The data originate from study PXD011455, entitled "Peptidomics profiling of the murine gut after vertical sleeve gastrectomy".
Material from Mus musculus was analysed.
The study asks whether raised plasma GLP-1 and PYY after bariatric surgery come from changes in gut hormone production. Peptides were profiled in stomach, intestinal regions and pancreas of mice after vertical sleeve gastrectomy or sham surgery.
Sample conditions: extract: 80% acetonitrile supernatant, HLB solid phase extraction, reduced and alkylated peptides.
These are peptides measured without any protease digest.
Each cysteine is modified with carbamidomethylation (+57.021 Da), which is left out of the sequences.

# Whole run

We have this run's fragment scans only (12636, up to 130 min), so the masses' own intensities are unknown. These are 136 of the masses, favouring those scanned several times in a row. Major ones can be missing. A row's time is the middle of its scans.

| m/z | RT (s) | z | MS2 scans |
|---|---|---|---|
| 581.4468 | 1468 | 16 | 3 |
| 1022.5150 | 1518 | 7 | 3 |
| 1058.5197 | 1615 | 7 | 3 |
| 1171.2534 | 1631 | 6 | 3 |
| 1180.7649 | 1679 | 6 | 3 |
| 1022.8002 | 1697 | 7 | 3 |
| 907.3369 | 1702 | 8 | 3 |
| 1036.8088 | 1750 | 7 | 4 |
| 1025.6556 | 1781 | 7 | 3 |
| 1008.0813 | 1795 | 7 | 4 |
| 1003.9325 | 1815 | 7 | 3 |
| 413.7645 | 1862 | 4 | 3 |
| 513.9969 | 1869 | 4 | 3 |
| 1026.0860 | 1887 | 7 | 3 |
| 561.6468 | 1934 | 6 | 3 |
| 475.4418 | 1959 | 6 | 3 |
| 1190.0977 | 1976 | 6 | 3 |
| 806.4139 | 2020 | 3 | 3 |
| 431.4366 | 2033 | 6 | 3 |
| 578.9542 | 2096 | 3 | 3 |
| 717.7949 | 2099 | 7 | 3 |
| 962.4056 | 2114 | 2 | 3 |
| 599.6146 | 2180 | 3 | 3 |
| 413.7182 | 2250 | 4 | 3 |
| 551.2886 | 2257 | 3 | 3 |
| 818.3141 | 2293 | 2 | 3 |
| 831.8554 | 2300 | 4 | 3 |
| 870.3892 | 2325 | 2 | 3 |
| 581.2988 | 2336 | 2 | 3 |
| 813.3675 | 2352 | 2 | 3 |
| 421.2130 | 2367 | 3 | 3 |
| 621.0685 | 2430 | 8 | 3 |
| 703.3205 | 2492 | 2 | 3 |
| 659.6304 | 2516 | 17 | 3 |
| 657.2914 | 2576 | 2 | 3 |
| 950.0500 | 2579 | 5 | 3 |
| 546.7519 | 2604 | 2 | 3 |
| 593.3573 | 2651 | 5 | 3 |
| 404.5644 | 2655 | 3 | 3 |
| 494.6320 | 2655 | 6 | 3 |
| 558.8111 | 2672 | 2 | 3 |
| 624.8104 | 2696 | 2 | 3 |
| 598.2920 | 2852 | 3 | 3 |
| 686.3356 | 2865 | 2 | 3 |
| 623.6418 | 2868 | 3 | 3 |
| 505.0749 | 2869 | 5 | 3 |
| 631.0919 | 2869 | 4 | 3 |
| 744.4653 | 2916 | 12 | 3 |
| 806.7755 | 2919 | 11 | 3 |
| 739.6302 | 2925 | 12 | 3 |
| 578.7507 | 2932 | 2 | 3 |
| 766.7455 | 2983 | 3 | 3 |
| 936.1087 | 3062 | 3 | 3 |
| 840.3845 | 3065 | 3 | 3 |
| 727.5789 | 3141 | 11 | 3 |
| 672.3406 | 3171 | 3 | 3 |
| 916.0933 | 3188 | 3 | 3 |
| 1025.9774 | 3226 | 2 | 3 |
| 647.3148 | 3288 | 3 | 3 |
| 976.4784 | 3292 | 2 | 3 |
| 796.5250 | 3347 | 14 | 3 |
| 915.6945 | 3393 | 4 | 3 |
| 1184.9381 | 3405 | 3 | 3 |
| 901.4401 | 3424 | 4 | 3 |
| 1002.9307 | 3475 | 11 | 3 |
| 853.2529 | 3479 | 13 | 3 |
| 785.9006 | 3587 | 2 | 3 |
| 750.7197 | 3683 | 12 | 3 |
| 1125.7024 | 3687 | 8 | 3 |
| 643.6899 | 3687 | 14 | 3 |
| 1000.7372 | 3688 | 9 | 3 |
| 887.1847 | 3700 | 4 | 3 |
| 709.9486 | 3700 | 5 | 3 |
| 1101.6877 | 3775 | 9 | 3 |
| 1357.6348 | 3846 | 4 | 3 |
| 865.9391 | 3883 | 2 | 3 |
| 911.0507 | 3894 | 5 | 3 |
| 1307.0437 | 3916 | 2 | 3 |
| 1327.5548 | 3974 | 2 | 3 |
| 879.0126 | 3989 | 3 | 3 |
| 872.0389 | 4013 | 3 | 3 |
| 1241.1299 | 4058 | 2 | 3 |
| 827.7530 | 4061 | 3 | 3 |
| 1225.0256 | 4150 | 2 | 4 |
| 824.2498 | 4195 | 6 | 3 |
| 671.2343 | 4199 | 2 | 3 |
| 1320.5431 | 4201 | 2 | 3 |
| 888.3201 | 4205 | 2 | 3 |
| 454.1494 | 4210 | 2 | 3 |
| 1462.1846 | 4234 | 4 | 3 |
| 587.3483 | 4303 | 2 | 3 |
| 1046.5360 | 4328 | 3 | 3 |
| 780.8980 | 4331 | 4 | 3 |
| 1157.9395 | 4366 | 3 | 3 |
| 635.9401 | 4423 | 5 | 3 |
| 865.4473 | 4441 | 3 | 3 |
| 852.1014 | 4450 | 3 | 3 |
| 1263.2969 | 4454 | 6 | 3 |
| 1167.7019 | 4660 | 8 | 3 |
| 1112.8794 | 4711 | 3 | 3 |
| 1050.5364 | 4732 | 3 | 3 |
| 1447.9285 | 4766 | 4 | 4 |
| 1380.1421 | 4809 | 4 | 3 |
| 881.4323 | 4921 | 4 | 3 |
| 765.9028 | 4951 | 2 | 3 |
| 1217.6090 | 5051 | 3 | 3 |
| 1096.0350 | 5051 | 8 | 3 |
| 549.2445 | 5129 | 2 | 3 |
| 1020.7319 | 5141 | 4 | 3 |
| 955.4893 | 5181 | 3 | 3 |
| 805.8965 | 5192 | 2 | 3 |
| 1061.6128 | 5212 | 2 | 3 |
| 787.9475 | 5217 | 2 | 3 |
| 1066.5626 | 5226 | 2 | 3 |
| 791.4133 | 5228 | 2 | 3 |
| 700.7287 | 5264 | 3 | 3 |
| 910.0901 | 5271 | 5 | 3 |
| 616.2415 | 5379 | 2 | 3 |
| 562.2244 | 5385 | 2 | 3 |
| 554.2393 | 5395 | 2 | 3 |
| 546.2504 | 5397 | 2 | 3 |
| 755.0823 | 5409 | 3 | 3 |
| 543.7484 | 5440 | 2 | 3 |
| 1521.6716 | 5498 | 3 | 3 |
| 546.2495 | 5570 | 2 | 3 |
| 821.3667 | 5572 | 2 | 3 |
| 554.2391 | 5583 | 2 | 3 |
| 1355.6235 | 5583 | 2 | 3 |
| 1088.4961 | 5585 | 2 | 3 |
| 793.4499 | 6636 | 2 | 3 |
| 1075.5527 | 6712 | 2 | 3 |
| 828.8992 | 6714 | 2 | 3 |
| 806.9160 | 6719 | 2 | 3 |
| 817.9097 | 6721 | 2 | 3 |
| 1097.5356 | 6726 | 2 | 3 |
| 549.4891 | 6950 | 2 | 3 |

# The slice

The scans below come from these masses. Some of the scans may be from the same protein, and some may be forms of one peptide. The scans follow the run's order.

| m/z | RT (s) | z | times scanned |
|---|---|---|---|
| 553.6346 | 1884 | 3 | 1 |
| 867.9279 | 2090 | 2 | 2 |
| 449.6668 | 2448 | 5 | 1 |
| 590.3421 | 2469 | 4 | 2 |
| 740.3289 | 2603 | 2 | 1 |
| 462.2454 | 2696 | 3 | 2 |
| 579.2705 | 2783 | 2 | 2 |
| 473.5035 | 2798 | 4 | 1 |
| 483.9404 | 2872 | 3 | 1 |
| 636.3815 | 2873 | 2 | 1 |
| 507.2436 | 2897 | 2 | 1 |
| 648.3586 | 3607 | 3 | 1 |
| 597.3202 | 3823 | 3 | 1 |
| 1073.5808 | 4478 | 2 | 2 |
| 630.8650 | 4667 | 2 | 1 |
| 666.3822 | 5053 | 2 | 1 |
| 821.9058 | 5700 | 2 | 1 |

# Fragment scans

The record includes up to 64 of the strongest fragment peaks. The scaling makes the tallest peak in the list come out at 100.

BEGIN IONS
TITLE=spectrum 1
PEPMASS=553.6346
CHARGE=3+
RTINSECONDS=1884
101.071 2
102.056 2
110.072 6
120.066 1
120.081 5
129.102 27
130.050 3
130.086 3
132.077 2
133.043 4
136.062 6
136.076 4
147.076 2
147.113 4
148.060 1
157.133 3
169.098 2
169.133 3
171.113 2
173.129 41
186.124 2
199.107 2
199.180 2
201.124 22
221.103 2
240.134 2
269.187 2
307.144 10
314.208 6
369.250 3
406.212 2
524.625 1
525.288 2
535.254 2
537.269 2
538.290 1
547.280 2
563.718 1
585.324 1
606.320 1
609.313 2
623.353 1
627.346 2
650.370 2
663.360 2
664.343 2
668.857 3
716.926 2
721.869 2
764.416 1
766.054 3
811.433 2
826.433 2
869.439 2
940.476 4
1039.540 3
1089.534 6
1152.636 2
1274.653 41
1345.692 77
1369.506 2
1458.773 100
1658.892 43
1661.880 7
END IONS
Ions assigned:
| m/z | ion |
|---|---|
| 147.113 | y1 |
| 307.144 | y2 |
| 406.212 | y3 |
| 535.254 | y4 |
| 1089.534 | y9 |
| 609.313 | y10++ |
| 1274.653 | y11 |
| 1345.692 | y12 |
| 1458.773 | y13 |
| 524.625 | y14+++ |
| 201.124 | b2 |
| 314.208 | b3 |
| 627.346 | b12++ |
| 129.102 | y1-H2O |
| 130.086 | y1-NH3 |
| 664.343 | y12-H2O++ |
| 173.129 | a2 |
| 1658.892 | parent |
| 186.124 | int. GK |
| 102.056 | imm. E |
| 133.043 | imm. C(cam) |
ID: SLLAGKVRPSDEVCK - secure
Source protein: Cystathionine beta-synthase (Cbs, Q91WT9)

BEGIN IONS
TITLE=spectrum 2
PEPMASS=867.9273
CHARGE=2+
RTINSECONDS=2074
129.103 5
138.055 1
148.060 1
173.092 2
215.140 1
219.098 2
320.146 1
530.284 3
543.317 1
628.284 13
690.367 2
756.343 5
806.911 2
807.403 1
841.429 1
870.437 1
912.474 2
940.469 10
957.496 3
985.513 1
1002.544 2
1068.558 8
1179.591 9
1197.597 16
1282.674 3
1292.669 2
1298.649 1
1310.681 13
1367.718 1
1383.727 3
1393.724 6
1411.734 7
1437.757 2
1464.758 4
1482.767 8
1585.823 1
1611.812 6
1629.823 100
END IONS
Ions assigned: none made
ID: no confident match

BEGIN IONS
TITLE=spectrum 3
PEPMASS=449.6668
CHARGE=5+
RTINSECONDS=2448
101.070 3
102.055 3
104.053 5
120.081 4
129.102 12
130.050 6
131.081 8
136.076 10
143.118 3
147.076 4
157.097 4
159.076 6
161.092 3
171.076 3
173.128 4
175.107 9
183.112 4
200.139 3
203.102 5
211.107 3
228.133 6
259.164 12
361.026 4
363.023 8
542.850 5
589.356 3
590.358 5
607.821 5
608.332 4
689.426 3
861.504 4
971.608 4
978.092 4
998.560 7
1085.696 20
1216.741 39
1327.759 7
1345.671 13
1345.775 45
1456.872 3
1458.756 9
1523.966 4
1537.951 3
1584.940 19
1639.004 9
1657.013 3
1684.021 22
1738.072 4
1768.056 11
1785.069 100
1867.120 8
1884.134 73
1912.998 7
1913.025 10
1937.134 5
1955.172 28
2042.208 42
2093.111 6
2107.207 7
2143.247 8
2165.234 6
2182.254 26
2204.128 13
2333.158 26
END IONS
Ions assigned:
| m/z | ion |
|---|---|
| 147.076 | y1 |
| 1584.940 | y13 |
| 1684.021 | y14 |
| 1785.069 | y15 |
| 1884.134 | y16 |
| 1955.172 | y17 |
| 978.092 | y17++ |
| 2042.208 | y18 |
| 2143.247 | y19 |
| 203.102 | b2 |
| 130.050 | y1-NH3 |
| 1768.056 | y15-NH3 |
| 1867.120 | y16-NH3 |
| 175.107 | a2 |
| 131.081 | int. SA-CO |
| 159.076 | int. SA |
| 101.070 | imm. Q |
| 102.055 | imm. E |
ID: TTSAVTVKSAIRRLKELKDQ - probable
Source protein: Large ribosomal subunit protein eL43 (Rpl37a, P61514)

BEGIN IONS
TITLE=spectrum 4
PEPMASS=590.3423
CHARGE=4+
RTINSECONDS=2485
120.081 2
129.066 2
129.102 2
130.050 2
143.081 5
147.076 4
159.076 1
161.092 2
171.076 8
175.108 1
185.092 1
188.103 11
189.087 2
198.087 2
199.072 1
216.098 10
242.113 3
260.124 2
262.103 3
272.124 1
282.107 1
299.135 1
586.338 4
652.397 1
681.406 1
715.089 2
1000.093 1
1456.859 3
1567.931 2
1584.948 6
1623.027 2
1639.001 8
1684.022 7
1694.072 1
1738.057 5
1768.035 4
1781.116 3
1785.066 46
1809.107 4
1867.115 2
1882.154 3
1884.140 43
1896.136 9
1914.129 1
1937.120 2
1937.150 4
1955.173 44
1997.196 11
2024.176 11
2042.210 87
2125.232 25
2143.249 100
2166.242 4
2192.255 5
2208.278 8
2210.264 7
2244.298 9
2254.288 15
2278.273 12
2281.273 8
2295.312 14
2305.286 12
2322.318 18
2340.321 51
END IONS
Relative to scan 3, this peptide measures about 114.04 Da heavier. Recurring here: that scan's y1, y13, y14, y15, y16, y17, y18 and y19.
Ions assigned:
| m/z | ion |
|---|---|
| 147.076 | y1 |
| 262.103 | y2 |
| 1456.859 | y12 |
| 1584.948 | y13 |
| 1684.022 | y14 |
| 1785.066 | y15 |
| 1884.140 | y16 |
| 1955.173 | y17 |
| 652.397 | y17+++ |
| 2042.210 | y18 |
| 681.406 | y18+++ |
| 2143.249 | y19 |
| 715.089 | y19+++ |
| 2244.298 | y20 |
| 216.098 | b2 |
| 129.066 | y1-H2O |
| 130.050 | y1-NH3 |
| 1567.931 | y13-NH3 |
| 1768.035 | y15-NH3 |
| 1867.115 | y16-NH3 |
| 1937.150 | y17-H2O |
| 2125.232 | y19-H2O |
| 198.087 | b2-H2O |
| 199.072 | b2-NH3 |
| 299.135 | b3-H2O |
| 188.103 | a2 |
| 159.076 | int. SA |
| 161.092 | int. TS-CO |
| 171.076 | int. TS-H2O |
| 189.087 | int. TS |
| 242.113 | int. TSA-H2O |
| 260.124 | int. TSA |
ID: NTTSAVTVKSAIRRLKELKDQ - secure
Source protein: Large ribosomal subunit protein eL43 (Rpl37a, P61514)

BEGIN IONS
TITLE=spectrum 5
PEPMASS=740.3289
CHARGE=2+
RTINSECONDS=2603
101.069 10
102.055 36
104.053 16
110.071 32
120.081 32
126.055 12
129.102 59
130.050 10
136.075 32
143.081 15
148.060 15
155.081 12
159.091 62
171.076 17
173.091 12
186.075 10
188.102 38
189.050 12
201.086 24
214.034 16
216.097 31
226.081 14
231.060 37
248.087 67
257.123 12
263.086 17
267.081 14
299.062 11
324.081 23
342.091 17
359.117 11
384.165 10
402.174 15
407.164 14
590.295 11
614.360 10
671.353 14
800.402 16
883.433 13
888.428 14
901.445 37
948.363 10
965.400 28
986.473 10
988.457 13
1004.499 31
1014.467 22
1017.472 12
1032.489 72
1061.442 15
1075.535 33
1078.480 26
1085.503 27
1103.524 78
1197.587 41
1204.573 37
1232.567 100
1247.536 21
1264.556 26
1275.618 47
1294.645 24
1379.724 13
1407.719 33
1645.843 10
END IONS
Ions assigned:
| m/z | ion |
|---|---|
| 248.087 | y2 |
| 965.400 | y8 |
| 1078.480 | y9 |
| 1264.556 | y10 |
| 216.097 | b2 |
| 402.174 | b3 |
| 671.353 | b5 |
| 800.402 | b6 |
| 901.445 | b7 |
| 1032.489 | b8 |
| 1103.524 | b9 |
| 1232.567 | b10 |
| 231.060 | y2-NH3 |
| 359.117 | y3-H2O |
| 948.363 | y8-NH3 |
| 1061.442 | y9-NH3 |
| 1247.536 | y10-NH3 |
| 384.165 | b3-H2O |
| 883.433 | b7-H2O |
| 188.102 | a2 |
| 1004.499 | a8 |
| 1075.535 | a9 |
| 1204.573 | a10 |
| 173.091 | int. AE-CO |
| 201.086 | int. AE |
| 102.055 | imm. E |
| 104.053 | imm. M |
| 159.091 | imm. W |
ID: NTWIRETMAEND - secure
Source protein: Kallikrein-1 (Klk1, P15947)

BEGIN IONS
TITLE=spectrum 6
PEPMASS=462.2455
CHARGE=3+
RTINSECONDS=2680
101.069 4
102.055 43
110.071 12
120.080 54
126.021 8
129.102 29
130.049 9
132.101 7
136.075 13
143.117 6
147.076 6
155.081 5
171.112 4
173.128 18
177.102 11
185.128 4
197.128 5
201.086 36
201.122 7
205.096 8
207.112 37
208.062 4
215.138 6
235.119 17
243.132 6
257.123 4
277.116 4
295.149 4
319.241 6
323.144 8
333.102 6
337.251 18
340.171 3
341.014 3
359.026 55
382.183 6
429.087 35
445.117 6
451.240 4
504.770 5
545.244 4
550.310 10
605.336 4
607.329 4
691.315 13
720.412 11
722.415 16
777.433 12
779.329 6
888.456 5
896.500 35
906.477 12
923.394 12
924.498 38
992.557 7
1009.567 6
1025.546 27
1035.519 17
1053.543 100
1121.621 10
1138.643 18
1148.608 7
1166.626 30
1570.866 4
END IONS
Ions assigned:
| m/z | ion |
|---|---|
| 323.144 | b4 |
| 451.240 | b5 |
| 550.310 | b6 |
| 607.329 | b7 |
| 720.412 | b8 |
| 777.433 | b9 |
| 924.498 | b10 |
| 1053.543 | b11 |
| 1166.626 | b12 |
| 201.086 | y2-H2O |
| 1148.608 | b12-H2O |
| 101.069 | a2 |
| 295.149 | a4 |
| 896.500 | a10 |
| 1025.546 | a11 |
| 102.055 | imm. E |
| 110.071 | imm. H |
| 120.080 | imm. F |
ID: AGGHKVGLGFELEA - secure
Source protein: Non-selective voltage-gated ion channel VDAC3 (Vdac3, Q60931)

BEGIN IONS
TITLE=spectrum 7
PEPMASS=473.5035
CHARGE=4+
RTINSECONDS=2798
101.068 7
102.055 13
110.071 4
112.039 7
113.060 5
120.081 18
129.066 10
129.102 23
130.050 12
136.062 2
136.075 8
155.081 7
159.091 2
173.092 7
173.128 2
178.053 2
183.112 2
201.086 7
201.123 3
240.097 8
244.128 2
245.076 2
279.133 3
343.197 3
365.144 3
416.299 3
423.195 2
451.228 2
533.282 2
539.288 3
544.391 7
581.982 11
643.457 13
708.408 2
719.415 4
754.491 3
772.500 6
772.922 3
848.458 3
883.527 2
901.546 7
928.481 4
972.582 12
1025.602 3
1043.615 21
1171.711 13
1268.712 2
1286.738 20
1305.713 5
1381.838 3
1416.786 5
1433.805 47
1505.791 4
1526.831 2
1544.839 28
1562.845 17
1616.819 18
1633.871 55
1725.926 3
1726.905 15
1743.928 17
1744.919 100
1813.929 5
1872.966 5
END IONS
Ions assigned:
| m/z | ion |
|---|---|
| 416.299 | y3 |
| 544.391 | y4 |
| 643.457 | y5 |
| 772.500 | y6 |
| 901.546 | y7 |
| 972.582 | y8 |
| 1043.615 | y9 |
| 1171.711 | y10 |
| 1286.738 | y11 |
| 1433.805 | y12 |
| 1562.845 | y13 |
| 1633.871 | y14 |
| 130.050 | b1 |
| 129.102 | y1-H2O |
| 754.491 | y6-H2O |
| 883.527 | y7-H2O |
| 1025.602 | y9-H2O |
| 1416.786 | y12-NH3 |
| 708.408 | y12-H2O++ |
| 1544.839 | y13-H2O |
| 772.922 | y13-H2O++ |
| 1743.928 | y15-H2O |
| 240.097 | b2-H2O |
| 102.055 | a1 |
| 173.092 | int. AE-CO |
| 201.086 | int. AE |
| 244.128 | int. DK |
| 120.081 | imm. F |
ID: [+42.0106]-SQAEFDKAAEEVKRLK - secure
Source protein: Acyl-CoA-binding protein (Dbi, P31786)

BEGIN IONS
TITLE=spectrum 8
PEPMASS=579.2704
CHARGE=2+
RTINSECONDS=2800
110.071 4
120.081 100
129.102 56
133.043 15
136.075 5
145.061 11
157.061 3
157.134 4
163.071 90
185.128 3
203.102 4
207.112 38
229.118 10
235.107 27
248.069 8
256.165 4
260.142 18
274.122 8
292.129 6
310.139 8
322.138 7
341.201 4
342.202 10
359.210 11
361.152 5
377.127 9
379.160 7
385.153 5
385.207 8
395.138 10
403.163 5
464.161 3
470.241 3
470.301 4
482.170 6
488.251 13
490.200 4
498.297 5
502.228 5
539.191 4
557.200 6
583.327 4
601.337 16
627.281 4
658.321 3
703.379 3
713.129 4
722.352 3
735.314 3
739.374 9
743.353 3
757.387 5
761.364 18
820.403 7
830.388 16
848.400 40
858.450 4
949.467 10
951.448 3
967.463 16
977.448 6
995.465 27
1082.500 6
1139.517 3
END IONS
Ions assigned:
| m/z | ion |
|---|---|
| 163.071 | y2 |
| 310.139 | y3 |
| 557.200 | y5 |
| 260.142 | b2 |
| 359.210 | b3 |
| 488.251 | b4 |
| 601.337 | b5 |
| 761.364 | b6 |
| 848.400 | b7 |
| 995.465 | b8 |
| 1082.500 | b9 |
| 145.061 | y2-H2O |
| 292.129 | y3-H2O |
| 379.160 | y4-H2O |
| 539.191 | y5-H2O |
| 341.201 | b3-H2O |
| 470.241 | b4-H2O |
| 583.327 | b5-H2O |
| 743.353 | b6-H2O |
| 830.388 | b7-H2O |
| 977.448 | b8-H2O |
| 820.403 | a7 |
| 207.112 | int. SF-CO |
| 229.118 | int. VE |
| 235.107 | int. SF |
| 248.069 | int. CS |
| 274.122 | int. LC |
| 322.138 | int. SFS |
| 342.202 | int. VEL |
| 361.152 | int. LCS |
| 377.127 | int. CSF-H2O |
| 385.153 | int. ELC-H2O |
| 395.138 | int. CSF |
| 403.163 | int. ELC |
| 482.170 | int. CSFS |
| 502.228 | int. VELC |
| 120.081 | imm. F |
| 133.043 | imm. C(cam) |
ID: MKVELCSFSG - secure
Source protein: Large ribosomal subunit protein eL24 (Rpl24, Q8BP67)

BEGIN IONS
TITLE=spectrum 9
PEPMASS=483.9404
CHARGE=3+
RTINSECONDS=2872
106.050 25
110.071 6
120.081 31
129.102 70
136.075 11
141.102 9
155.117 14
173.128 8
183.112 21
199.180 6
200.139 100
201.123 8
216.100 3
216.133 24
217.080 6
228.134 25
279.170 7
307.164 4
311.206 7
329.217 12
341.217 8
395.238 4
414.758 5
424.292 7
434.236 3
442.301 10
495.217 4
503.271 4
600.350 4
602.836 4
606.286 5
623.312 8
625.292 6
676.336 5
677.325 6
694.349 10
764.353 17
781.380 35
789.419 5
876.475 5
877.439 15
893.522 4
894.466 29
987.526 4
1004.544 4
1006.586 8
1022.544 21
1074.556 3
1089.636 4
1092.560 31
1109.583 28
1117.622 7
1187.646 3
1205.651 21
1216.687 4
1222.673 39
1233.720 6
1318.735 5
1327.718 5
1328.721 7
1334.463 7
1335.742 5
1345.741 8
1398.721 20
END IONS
Ions assigned:
| m/z | ion |
|---|---|
| 106.050 | y1 |
| 495.217 | y5 |
| 623.312 | y6 |
| 694.349 | y7 |
| 781.380 | y8 |
| 894.466 | y9 |
| 1109.583 | y11 |
| 1222.673 | y12 |
| 1335.742 | y13 |
| 228.134 | b2 |
| 341.217 | b3 |
| 1216.687 | b12 |
| 216.100 | y2-H2O |
| 217.080 | y2-NH3 |
| 606.286 | y6-NH3 |
| 676.336 | y7-H2O |
| 677.325 | y7-NH3 |
| 764.353 | y8-NH3 |
| 877.439 | y9-NH3 |
| 1004.544 | y10-H2O |
| 503.271 | y10-NH3++ |
| 1092.560 | y11-NH3 |
| 1205.651 | y12-NH3 |
| 602.836 | y12-H2O++ |
| 1318.735 | y13-NH3 |
| 1327.718 | b13-NH3 |
| 200.139 | a2 |
| 173.128 | int. IS-CO |
| 183.112 | int. IS-H2O |
| 201.123 | int. IS |
| 216.133 | int. SK |
| 311.206 | int. ISK-H2O |
| 329.217 | int. ISK |
| 434.236 | int. SAKF |
| 442.301 | int. LISK |
| 120.081 | imm. F |
| 1328.721 | b13-NH3 iso1 |
ID: NLISKLSAKFGGQS - secure
Source protein: Hsc70-interacting protein (St13, Q99L47)

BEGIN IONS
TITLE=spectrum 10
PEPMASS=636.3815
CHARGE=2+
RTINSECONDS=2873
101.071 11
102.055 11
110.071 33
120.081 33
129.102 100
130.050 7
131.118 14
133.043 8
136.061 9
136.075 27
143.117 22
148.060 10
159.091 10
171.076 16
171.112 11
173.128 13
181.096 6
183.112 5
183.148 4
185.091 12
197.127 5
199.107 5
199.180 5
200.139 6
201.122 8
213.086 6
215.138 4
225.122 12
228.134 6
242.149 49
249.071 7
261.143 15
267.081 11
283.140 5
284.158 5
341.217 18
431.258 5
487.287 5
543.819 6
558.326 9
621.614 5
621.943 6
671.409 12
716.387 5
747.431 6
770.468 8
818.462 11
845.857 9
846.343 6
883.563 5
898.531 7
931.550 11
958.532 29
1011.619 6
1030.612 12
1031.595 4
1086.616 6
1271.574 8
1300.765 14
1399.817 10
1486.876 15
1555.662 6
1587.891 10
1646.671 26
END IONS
Ions assigned:
| m/z | ion |
|---|---|
| 148.060 | y1 |
| 261.143 | y2 |
| 747.431 | y7 |
| 818.462 | y8 |
| 931.550 | y9 |
| 1030.612 | y10 |
| 242.149 | b2 |
| 341.217 | b3 |
| 898.531 | b9 |
| 1011.619 | b10 |
| 130.050 | y1-H2O |
| 225.122 | b2-NH3 |
| 101.071 | imm. Q |
| 102.055 | imm. E |
ID: IQVLASKSAILE - secure
Source protein: Ribosome-binding protein 1 (Rrbp1, Q99PL5)

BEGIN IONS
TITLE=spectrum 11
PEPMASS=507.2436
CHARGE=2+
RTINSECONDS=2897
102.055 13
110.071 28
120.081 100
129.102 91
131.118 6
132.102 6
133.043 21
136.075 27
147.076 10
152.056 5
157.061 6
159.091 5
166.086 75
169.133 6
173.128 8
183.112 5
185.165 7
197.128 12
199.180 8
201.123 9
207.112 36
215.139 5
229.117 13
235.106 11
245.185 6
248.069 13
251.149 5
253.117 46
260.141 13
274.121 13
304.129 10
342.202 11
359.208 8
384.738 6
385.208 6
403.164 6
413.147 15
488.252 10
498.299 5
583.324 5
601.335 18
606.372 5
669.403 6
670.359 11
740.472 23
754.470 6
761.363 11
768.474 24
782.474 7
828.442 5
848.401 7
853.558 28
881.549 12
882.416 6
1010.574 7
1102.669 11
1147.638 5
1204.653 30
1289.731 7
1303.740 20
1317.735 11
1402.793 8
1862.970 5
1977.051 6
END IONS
Compared with scan 8, this peptide measures about 144.05 Da lighter. Shared peaks include scan 8's b2, b3, b4, b5, b6 and b7. Shifted by that mass: that scan's y3 to 166.086 (y1 here), y5 to 413.147 (y3 here).
Ions assigned:
| m/z | ion |
|---|---|
| 166.086 | y1 |
| 253.117 | y2 |
| 413.147 | y3 |
| 260.141 | b2 |
| 359.208 | b3 |
| 488.252 | b4 |
| 601.335 | b5 |
| 761.363 | b6 |
| 848.401 | b7 |
| 235.106 | y2-H2O |
| 583.324 | b5-H2O |
| 342.202 | int. VEL |
| 403.164 | int. ELC |
| 102.055 | imm. E |
| 120.081 | imm. F |
| 133.043 | imm. C(cam) |
ID: MKVELCSF - probable
Source protein: Large ribosomal subunit protein eL24 (Rpl24, Q8BP67)

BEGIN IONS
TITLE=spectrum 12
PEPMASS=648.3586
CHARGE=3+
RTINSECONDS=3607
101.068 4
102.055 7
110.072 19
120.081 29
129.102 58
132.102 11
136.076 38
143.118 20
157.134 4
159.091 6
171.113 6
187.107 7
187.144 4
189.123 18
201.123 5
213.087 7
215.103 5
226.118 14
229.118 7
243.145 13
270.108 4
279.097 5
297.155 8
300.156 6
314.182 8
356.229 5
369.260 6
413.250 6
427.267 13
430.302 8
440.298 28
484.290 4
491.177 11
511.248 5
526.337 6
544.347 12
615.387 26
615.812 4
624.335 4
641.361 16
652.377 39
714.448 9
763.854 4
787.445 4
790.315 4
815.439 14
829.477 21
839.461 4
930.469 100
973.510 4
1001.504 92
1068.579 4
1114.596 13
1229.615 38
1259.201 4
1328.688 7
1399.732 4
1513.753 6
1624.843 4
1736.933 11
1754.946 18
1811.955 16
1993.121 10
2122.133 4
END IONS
Ions assigned:
| m/z | ion |
|---|---|
| 132.102 | y1 |
| 189.123 | y2 |
| 430.302 | y4 |
| 544.347 | y5 |
| 615.387 | y6 |
| 714.448 | y7 |
| 829.477 | y8 |
| 369.260 | b3 |
| 440.298 | b4 |
| 652.377 | b6 |
| 815.439 | b7 |
| 930.469 | b8 |
| 1001.504 | b9 |
| 1114.596 | b10 |
| 1229.615 | b11 |
| 1328.688 | b12 |
| 1399.732 | b13 |
| 1513.753 | b14 |
| 1754.946 | b16 |
| 1811.955 | b17 |
| 171.113 | y2-H2O |
| 120.081 | b2-NH3++ |
| 1624.843 | b15-NH3 |
| 1736.933 | b16-H2O |
| 787.445 | a7 |
| 973.510 | a9 |
| 187.107 | int. DV-CO |
| 201.123 | int. LD-CO |
| 213.087 | int. PD |
| 215.103 | int. DV |
| 229.118 | int. LD |
| 243.145 | int. NK |
| 279.097 | int. DY |
| 300.156 | int. DAL |
| 314.182 | int. ANK |
| 356.229 | int. NKI |
| 413.250 | int. VANK |
| 427.267 | int. ANKI |
| 491.177 | int. PDYD |
| 136.076 | imm. Y |
ID: VRLAPDYDALDVANKIGI - secure
Source protein: Large ribosomal subunit protein uL23 (Rpl23a, P62751)

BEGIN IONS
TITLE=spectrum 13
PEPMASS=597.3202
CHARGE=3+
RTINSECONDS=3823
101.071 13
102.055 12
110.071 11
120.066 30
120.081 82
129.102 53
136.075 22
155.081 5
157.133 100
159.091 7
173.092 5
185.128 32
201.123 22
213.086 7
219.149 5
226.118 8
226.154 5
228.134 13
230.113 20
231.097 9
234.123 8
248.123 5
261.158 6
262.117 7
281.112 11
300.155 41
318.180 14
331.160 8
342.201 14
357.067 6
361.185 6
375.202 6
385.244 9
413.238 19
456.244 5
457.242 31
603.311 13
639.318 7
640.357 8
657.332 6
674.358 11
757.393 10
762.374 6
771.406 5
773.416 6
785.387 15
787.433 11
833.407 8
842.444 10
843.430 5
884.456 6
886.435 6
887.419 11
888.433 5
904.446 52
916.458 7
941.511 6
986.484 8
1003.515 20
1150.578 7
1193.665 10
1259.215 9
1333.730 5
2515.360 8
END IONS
Ions assigned:
| m/z | ion |
|---|---|
| 120.066 | y1 |
| 248.123 | y2 |
| 762.374 | y6 |
| 833.407 | y7 |
| 904.446 | y8 |
| 1003.515 | y9 |
| 1150.578 | y10 |
| 185.128 | b2 |
| 300.155 | b3 |
| 413.238 | b4 |
| 787.433 | b7 |
| 102.055 | y1-H2O |
| 230.113 | y2-H2O |
| 231.097 | y2-NH3 |
| 331.160 | y3-H2O |
| 886.435 | y8-H2O |
| 887.419 | y8-NH3 |
| 986.484 | y9-NH3 |
| 157.133 | a2 |
| 385.244 | a4 |
| 228.134 | int. LN |
| 234.123 | int. NF-CO |
| 262.117 | int. NF |
| 318.180 | int. FVA |
| 342.201 | int. IDL |
| 361.185 | int. NFV |
| 375.202 | int. LNF |
| 456.244 | int. DLLN |
| 101.071 | imm. Q |
| 120.081 | imm. F |
ID: AIDLLNFVAAREQTQT - secure
Source protein: Cystathionine beta-synthase (Cbs, Q91WT9)

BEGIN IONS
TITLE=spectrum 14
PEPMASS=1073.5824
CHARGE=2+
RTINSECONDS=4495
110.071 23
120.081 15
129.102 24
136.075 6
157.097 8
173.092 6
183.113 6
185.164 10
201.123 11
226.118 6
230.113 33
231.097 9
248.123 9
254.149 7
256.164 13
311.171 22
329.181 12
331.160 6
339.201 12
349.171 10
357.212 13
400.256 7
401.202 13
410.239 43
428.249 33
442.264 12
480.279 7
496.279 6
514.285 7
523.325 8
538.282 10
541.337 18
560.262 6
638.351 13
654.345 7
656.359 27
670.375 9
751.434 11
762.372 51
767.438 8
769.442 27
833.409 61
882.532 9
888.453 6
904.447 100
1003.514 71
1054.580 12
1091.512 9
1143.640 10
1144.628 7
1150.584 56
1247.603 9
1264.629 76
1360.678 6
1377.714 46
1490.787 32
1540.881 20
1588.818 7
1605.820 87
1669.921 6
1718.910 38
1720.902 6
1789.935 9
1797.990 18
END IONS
Against scan 13, this peptide measures about 356.21 Da heavier. Recurring here: scan 13's y2, y6, y7, y8, y9 and y10. Shifted by that mass: scan 13's b2 to 541.337 (b6 here), b3 to 656.359 (b7 here), b4 to 769.442 (b8 here), b7 to 1143.640 (b11 here).
Ions assigned:
| m/z | ion |
|---|---|
| 248.123 | y2 |
| 349.171 | y3 |
| 762.372 | y6 |
| 833.409 | y7 |
| 904.447 | y8 |
| 1003.514 | y9 |
| 1150.584 | y10 |
| 1264.629 | y11 |
| 1377.714 | y12 |
| 1490.787 | y13 |
| 1605.820 | y14 |
| 1718.910 | y15 |
| 1789.935 | y16 |
| 157.097 | b2 |
| 256.164 | b3 |
| 357.212 | b4 |
| 428.249 | b5 |
| 541.337 | b6 |
| 656.359 | b7 |
| 769.442 | b8 |
| 882.532 | b9 |
| 1143.640 | b11 |
| 1540.881 | b15 |
| 1669.921 | b16 |
| 1797.990 | b17 |
| 230.113 | y2-H2O |
| 231.097 | y2-NH3 |
| 331.160 | y3-H2O |
| 1247.603 | y11-NH3 |
| 1360.678 | y12-NH3 |
| 339.201 | b4-H2O |
| 410.239 | b5-H2O |
| 523.325 | b6-H2O |
| 638.351 | b7-H2O |
| 751.434 | b8-H2O |
| 129.102 | a2 |
| 400.256 | a5 |
| 173.092 | int. TA |
| 183.113 | int. VT-H2O |
| 201.123 | int. VT |
| 401.202 | int. TAID |
| 120.081 | imm. F |
ID: GVVTAIDLLNFVAAREQTQT - secure
Source protein: Cystathionine beta-synthase (Cbs, Q91WT9)

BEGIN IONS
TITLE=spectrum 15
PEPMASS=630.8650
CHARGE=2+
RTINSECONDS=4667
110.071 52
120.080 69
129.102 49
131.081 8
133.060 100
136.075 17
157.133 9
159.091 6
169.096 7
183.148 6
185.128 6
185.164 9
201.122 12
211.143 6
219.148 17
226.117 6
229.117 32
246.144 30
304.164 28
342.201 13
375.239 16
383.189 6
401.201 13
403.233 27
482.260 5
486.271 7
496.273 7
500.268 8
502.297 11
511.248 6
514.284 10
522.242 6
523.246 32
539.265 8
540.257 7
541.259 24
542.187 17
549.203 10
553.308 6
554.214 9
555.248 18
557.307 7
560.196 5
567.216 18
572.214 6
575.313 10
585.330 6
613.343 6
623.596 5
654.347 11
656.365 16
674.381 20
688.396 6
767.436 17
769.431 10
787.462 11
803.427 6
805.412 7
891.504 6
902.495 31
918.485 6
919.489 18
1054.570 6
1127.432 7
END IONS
Ions assigned:
| m/z | ion |
|---|---|
| 133.060 | y1 |
| 246.144 | y2 |
| 304.164 | b3 |
| 403.233 | b4 |
| 502.297 | b5 |
| 674.381 | b7 |
| 787.462 | b8 |
| 902.495 | b9 |
| 229.117 | y2-NH3 |
| 342.201 | y3-NH3 |
| 585.330 | b6-H2O |
| 219.148 | a2 |
| 375.239 | a4 |
| 157.133 | int. AI-CO |
| 185.128 | int. AI |
| 201.122 | int. VT |
| 401.201 | int. TAID |
| 120.080 | imm. F |
ID: VFGVVTAIDLLN - secure
Source protein: Cystathionine beta-synthase (Cbs, Q91WT9)

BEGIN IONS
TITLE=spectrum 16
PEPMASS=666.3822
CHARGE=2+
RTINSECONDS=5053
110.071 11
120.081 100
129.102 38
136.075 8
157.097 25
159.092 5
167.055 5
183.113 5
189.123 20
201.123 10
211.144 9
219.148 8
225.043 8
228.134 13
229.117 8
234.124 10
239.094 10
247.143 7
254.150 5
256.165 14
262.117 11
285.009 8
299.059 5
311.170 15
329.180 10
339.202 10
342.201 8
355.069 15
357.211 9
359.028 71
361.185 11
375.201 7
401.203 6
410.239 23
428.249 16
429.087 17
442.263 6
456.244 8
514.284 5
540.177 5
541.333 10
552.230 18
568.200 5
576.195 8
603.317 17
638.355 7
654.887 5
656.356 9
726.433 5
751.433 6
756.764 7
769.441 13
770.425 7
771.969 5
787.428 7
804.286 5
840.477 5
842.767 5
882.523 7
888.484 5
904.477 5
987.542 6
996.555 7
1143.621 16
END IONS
Relative to scan 14, this peptide measures about 814.40 Da lighter. The peaks in common include scan 14's b3, b4, b5, b6, b7, b8, b9 and b11.
Ions assigned:
| m/z | ion |
|---|---|
| 189.123 | y2 |
| 157.097 | b2 |
| 256.165 | b3 |
| 357.211 | b4 |
| 428.249 | b5 |
| 541.333 | b6 |
| 656.356 | b7 |
| 769.441 | b8 |
| 882.523 | b9 |
| 996.555 | b10 |
| 1143.621 | b11 |
| 339.202 | b4-H2O |
| 410.239 | b5-H2O |
| 638.355 | b7-H2O |
| 751.433 | b8-H2O |
| 129.102 | a2 |
| 183.113 | int. VT-H2O |
| 201.123 | int. VT |
| 219.148 | int. FV-CO |
| 228.134 | int. LN |
| 229.117 | int. ID |
| 234.124 | int. NF-CO |
| 247.143 | int. FV |
| 262.117 | int. NF |
| 342.201 | int. IDL |
| 361.185 | int. NFV |
| 375.201 | int. LNF |
| 401.203 | int. TAID |
| 456.244 | int. DLLN |
| 120.081 | imm. F |
ID: GVVTAIDLLNFVA - secure
Source protein: Cystathionine beta-synthase (Cbs, Q91WT9)

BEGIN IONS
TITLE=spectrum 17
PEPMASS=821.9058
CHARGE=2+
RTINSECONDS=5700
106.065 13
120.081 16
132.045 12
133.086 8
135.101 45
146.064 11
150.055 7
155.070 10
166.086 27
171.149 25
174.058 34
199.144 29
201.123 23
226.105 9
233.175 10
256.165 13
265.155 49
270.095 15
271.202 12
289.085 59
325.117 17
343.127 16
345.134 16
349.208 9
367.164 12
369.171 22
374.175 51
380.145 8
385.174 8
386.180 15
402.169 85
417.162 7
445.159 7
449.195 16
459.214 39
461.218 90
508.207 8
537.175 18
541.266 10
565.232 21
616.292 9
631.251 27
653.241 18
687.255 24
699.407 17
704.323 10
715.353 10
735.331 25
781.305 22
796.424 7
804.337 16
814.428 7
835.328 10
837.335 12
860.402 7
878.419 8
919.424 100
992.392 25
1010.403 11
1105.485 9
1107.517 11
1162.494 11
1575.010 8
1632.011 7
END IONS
Ions assigned:
| m/z | ion |
|---|---|
| 166.086 | y1 |
| 265.155 | y2 |
| 174.058 | b1 |
| 289.085 | b2 |
| 402.169 | b3 |
| 565.232 | b4 |
| 781.305 | b6 |
| 1010.403 | b8 |
| 1105.485 | b9-H2O |
| 146.064 | a1 |
| 374.175 | a3 |
| 256.165 | int. GVV |
| 380.145 | int. YDT |
| 508.207 | int. YDTQ |
| 120.081 | imm. F |
ID: [+42.0106]-MDIYDTQTLGVVVF - secure
Source protein: Ribosome-binding protein 1 (Rrbp1, Q99PL5)

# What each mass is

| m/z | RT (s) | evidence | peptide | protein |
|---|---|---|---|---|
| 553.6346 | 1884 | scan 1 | SLLAGKVRPSDEVCK | Cbs |
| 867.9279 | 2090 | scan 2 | unknown | - |
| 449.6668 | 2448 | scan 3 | TTSAVTVKSAIRRLKELKDQ | Rpl37a |
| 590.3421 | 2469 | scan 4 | NTTSAVTVKSAIRRLKELKDQ | Rpl37a |
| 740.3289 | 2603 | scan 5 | NTWIRETMAEND | Klk1 |
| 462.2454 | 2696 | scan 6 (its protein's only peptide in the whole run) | AGGHKVGLGFELEA | Vdac3 (rests on one peptide) |
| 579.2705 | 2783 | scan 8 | MKVELCSFSG | Rpl24 |
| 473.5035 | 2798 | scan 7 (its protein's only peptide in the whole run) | [+42.0106]-SQAEFDKAAEEVKRLK | Dbi (rests on one peptide) |
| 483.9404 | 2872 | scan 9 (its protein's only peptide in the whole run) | NLISKLSAKFGGQS | St13 (rests on one peptide) |
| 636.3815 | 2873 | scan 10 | IQVLASKSAILE | Rrbp1 |
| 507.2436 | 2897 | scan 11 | MKVELCSF | Rpl24 |
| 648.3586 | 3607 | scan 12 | VRLAPDYDALDVANKIGI | Rpl23a |
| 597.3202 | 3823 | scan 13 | AIDLLNFVAAREQTQT | Cbs |
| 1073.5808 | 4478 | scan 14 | GVVTAIDLLNFVAAREQTQT | Cbs |
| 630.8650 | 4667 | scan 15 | VFGVVTAIDLLN | Cbs |
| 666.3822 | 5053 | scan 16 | GVVTAIDLLNFVA | Cbs |
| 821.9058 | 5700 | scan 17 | [+42.0106]-MDIYDTQTLGVVVF | Rrbp1 |

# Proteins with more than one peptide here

- Scans 1, 13, 14, 15 and 16: 5 peptides of Cystathionine beta-synthase (Cbs, Q91WT9). These scans cover residues 463-477 and 540-561 of its 561 residues.
- Scans 3 and 4: 2 peptides of Large ribosomal subunit protein eL43 (Rpl37a, P61514). These scans cover residues 72-92 of its 92 residues.
- Scans 8 and 11: 2 peptides of Large ribosomal subunit protein eL24 (Rpl24, Q8BP67). These scans cover residues 1-10 of its 157 residues.
- Scans 10 and 17: 2 peptides of Ribosome-binding protein 1 (Rrbp1, Q99PL5). These scans cover residues 1-14 and 160-171 of its 1605 residues.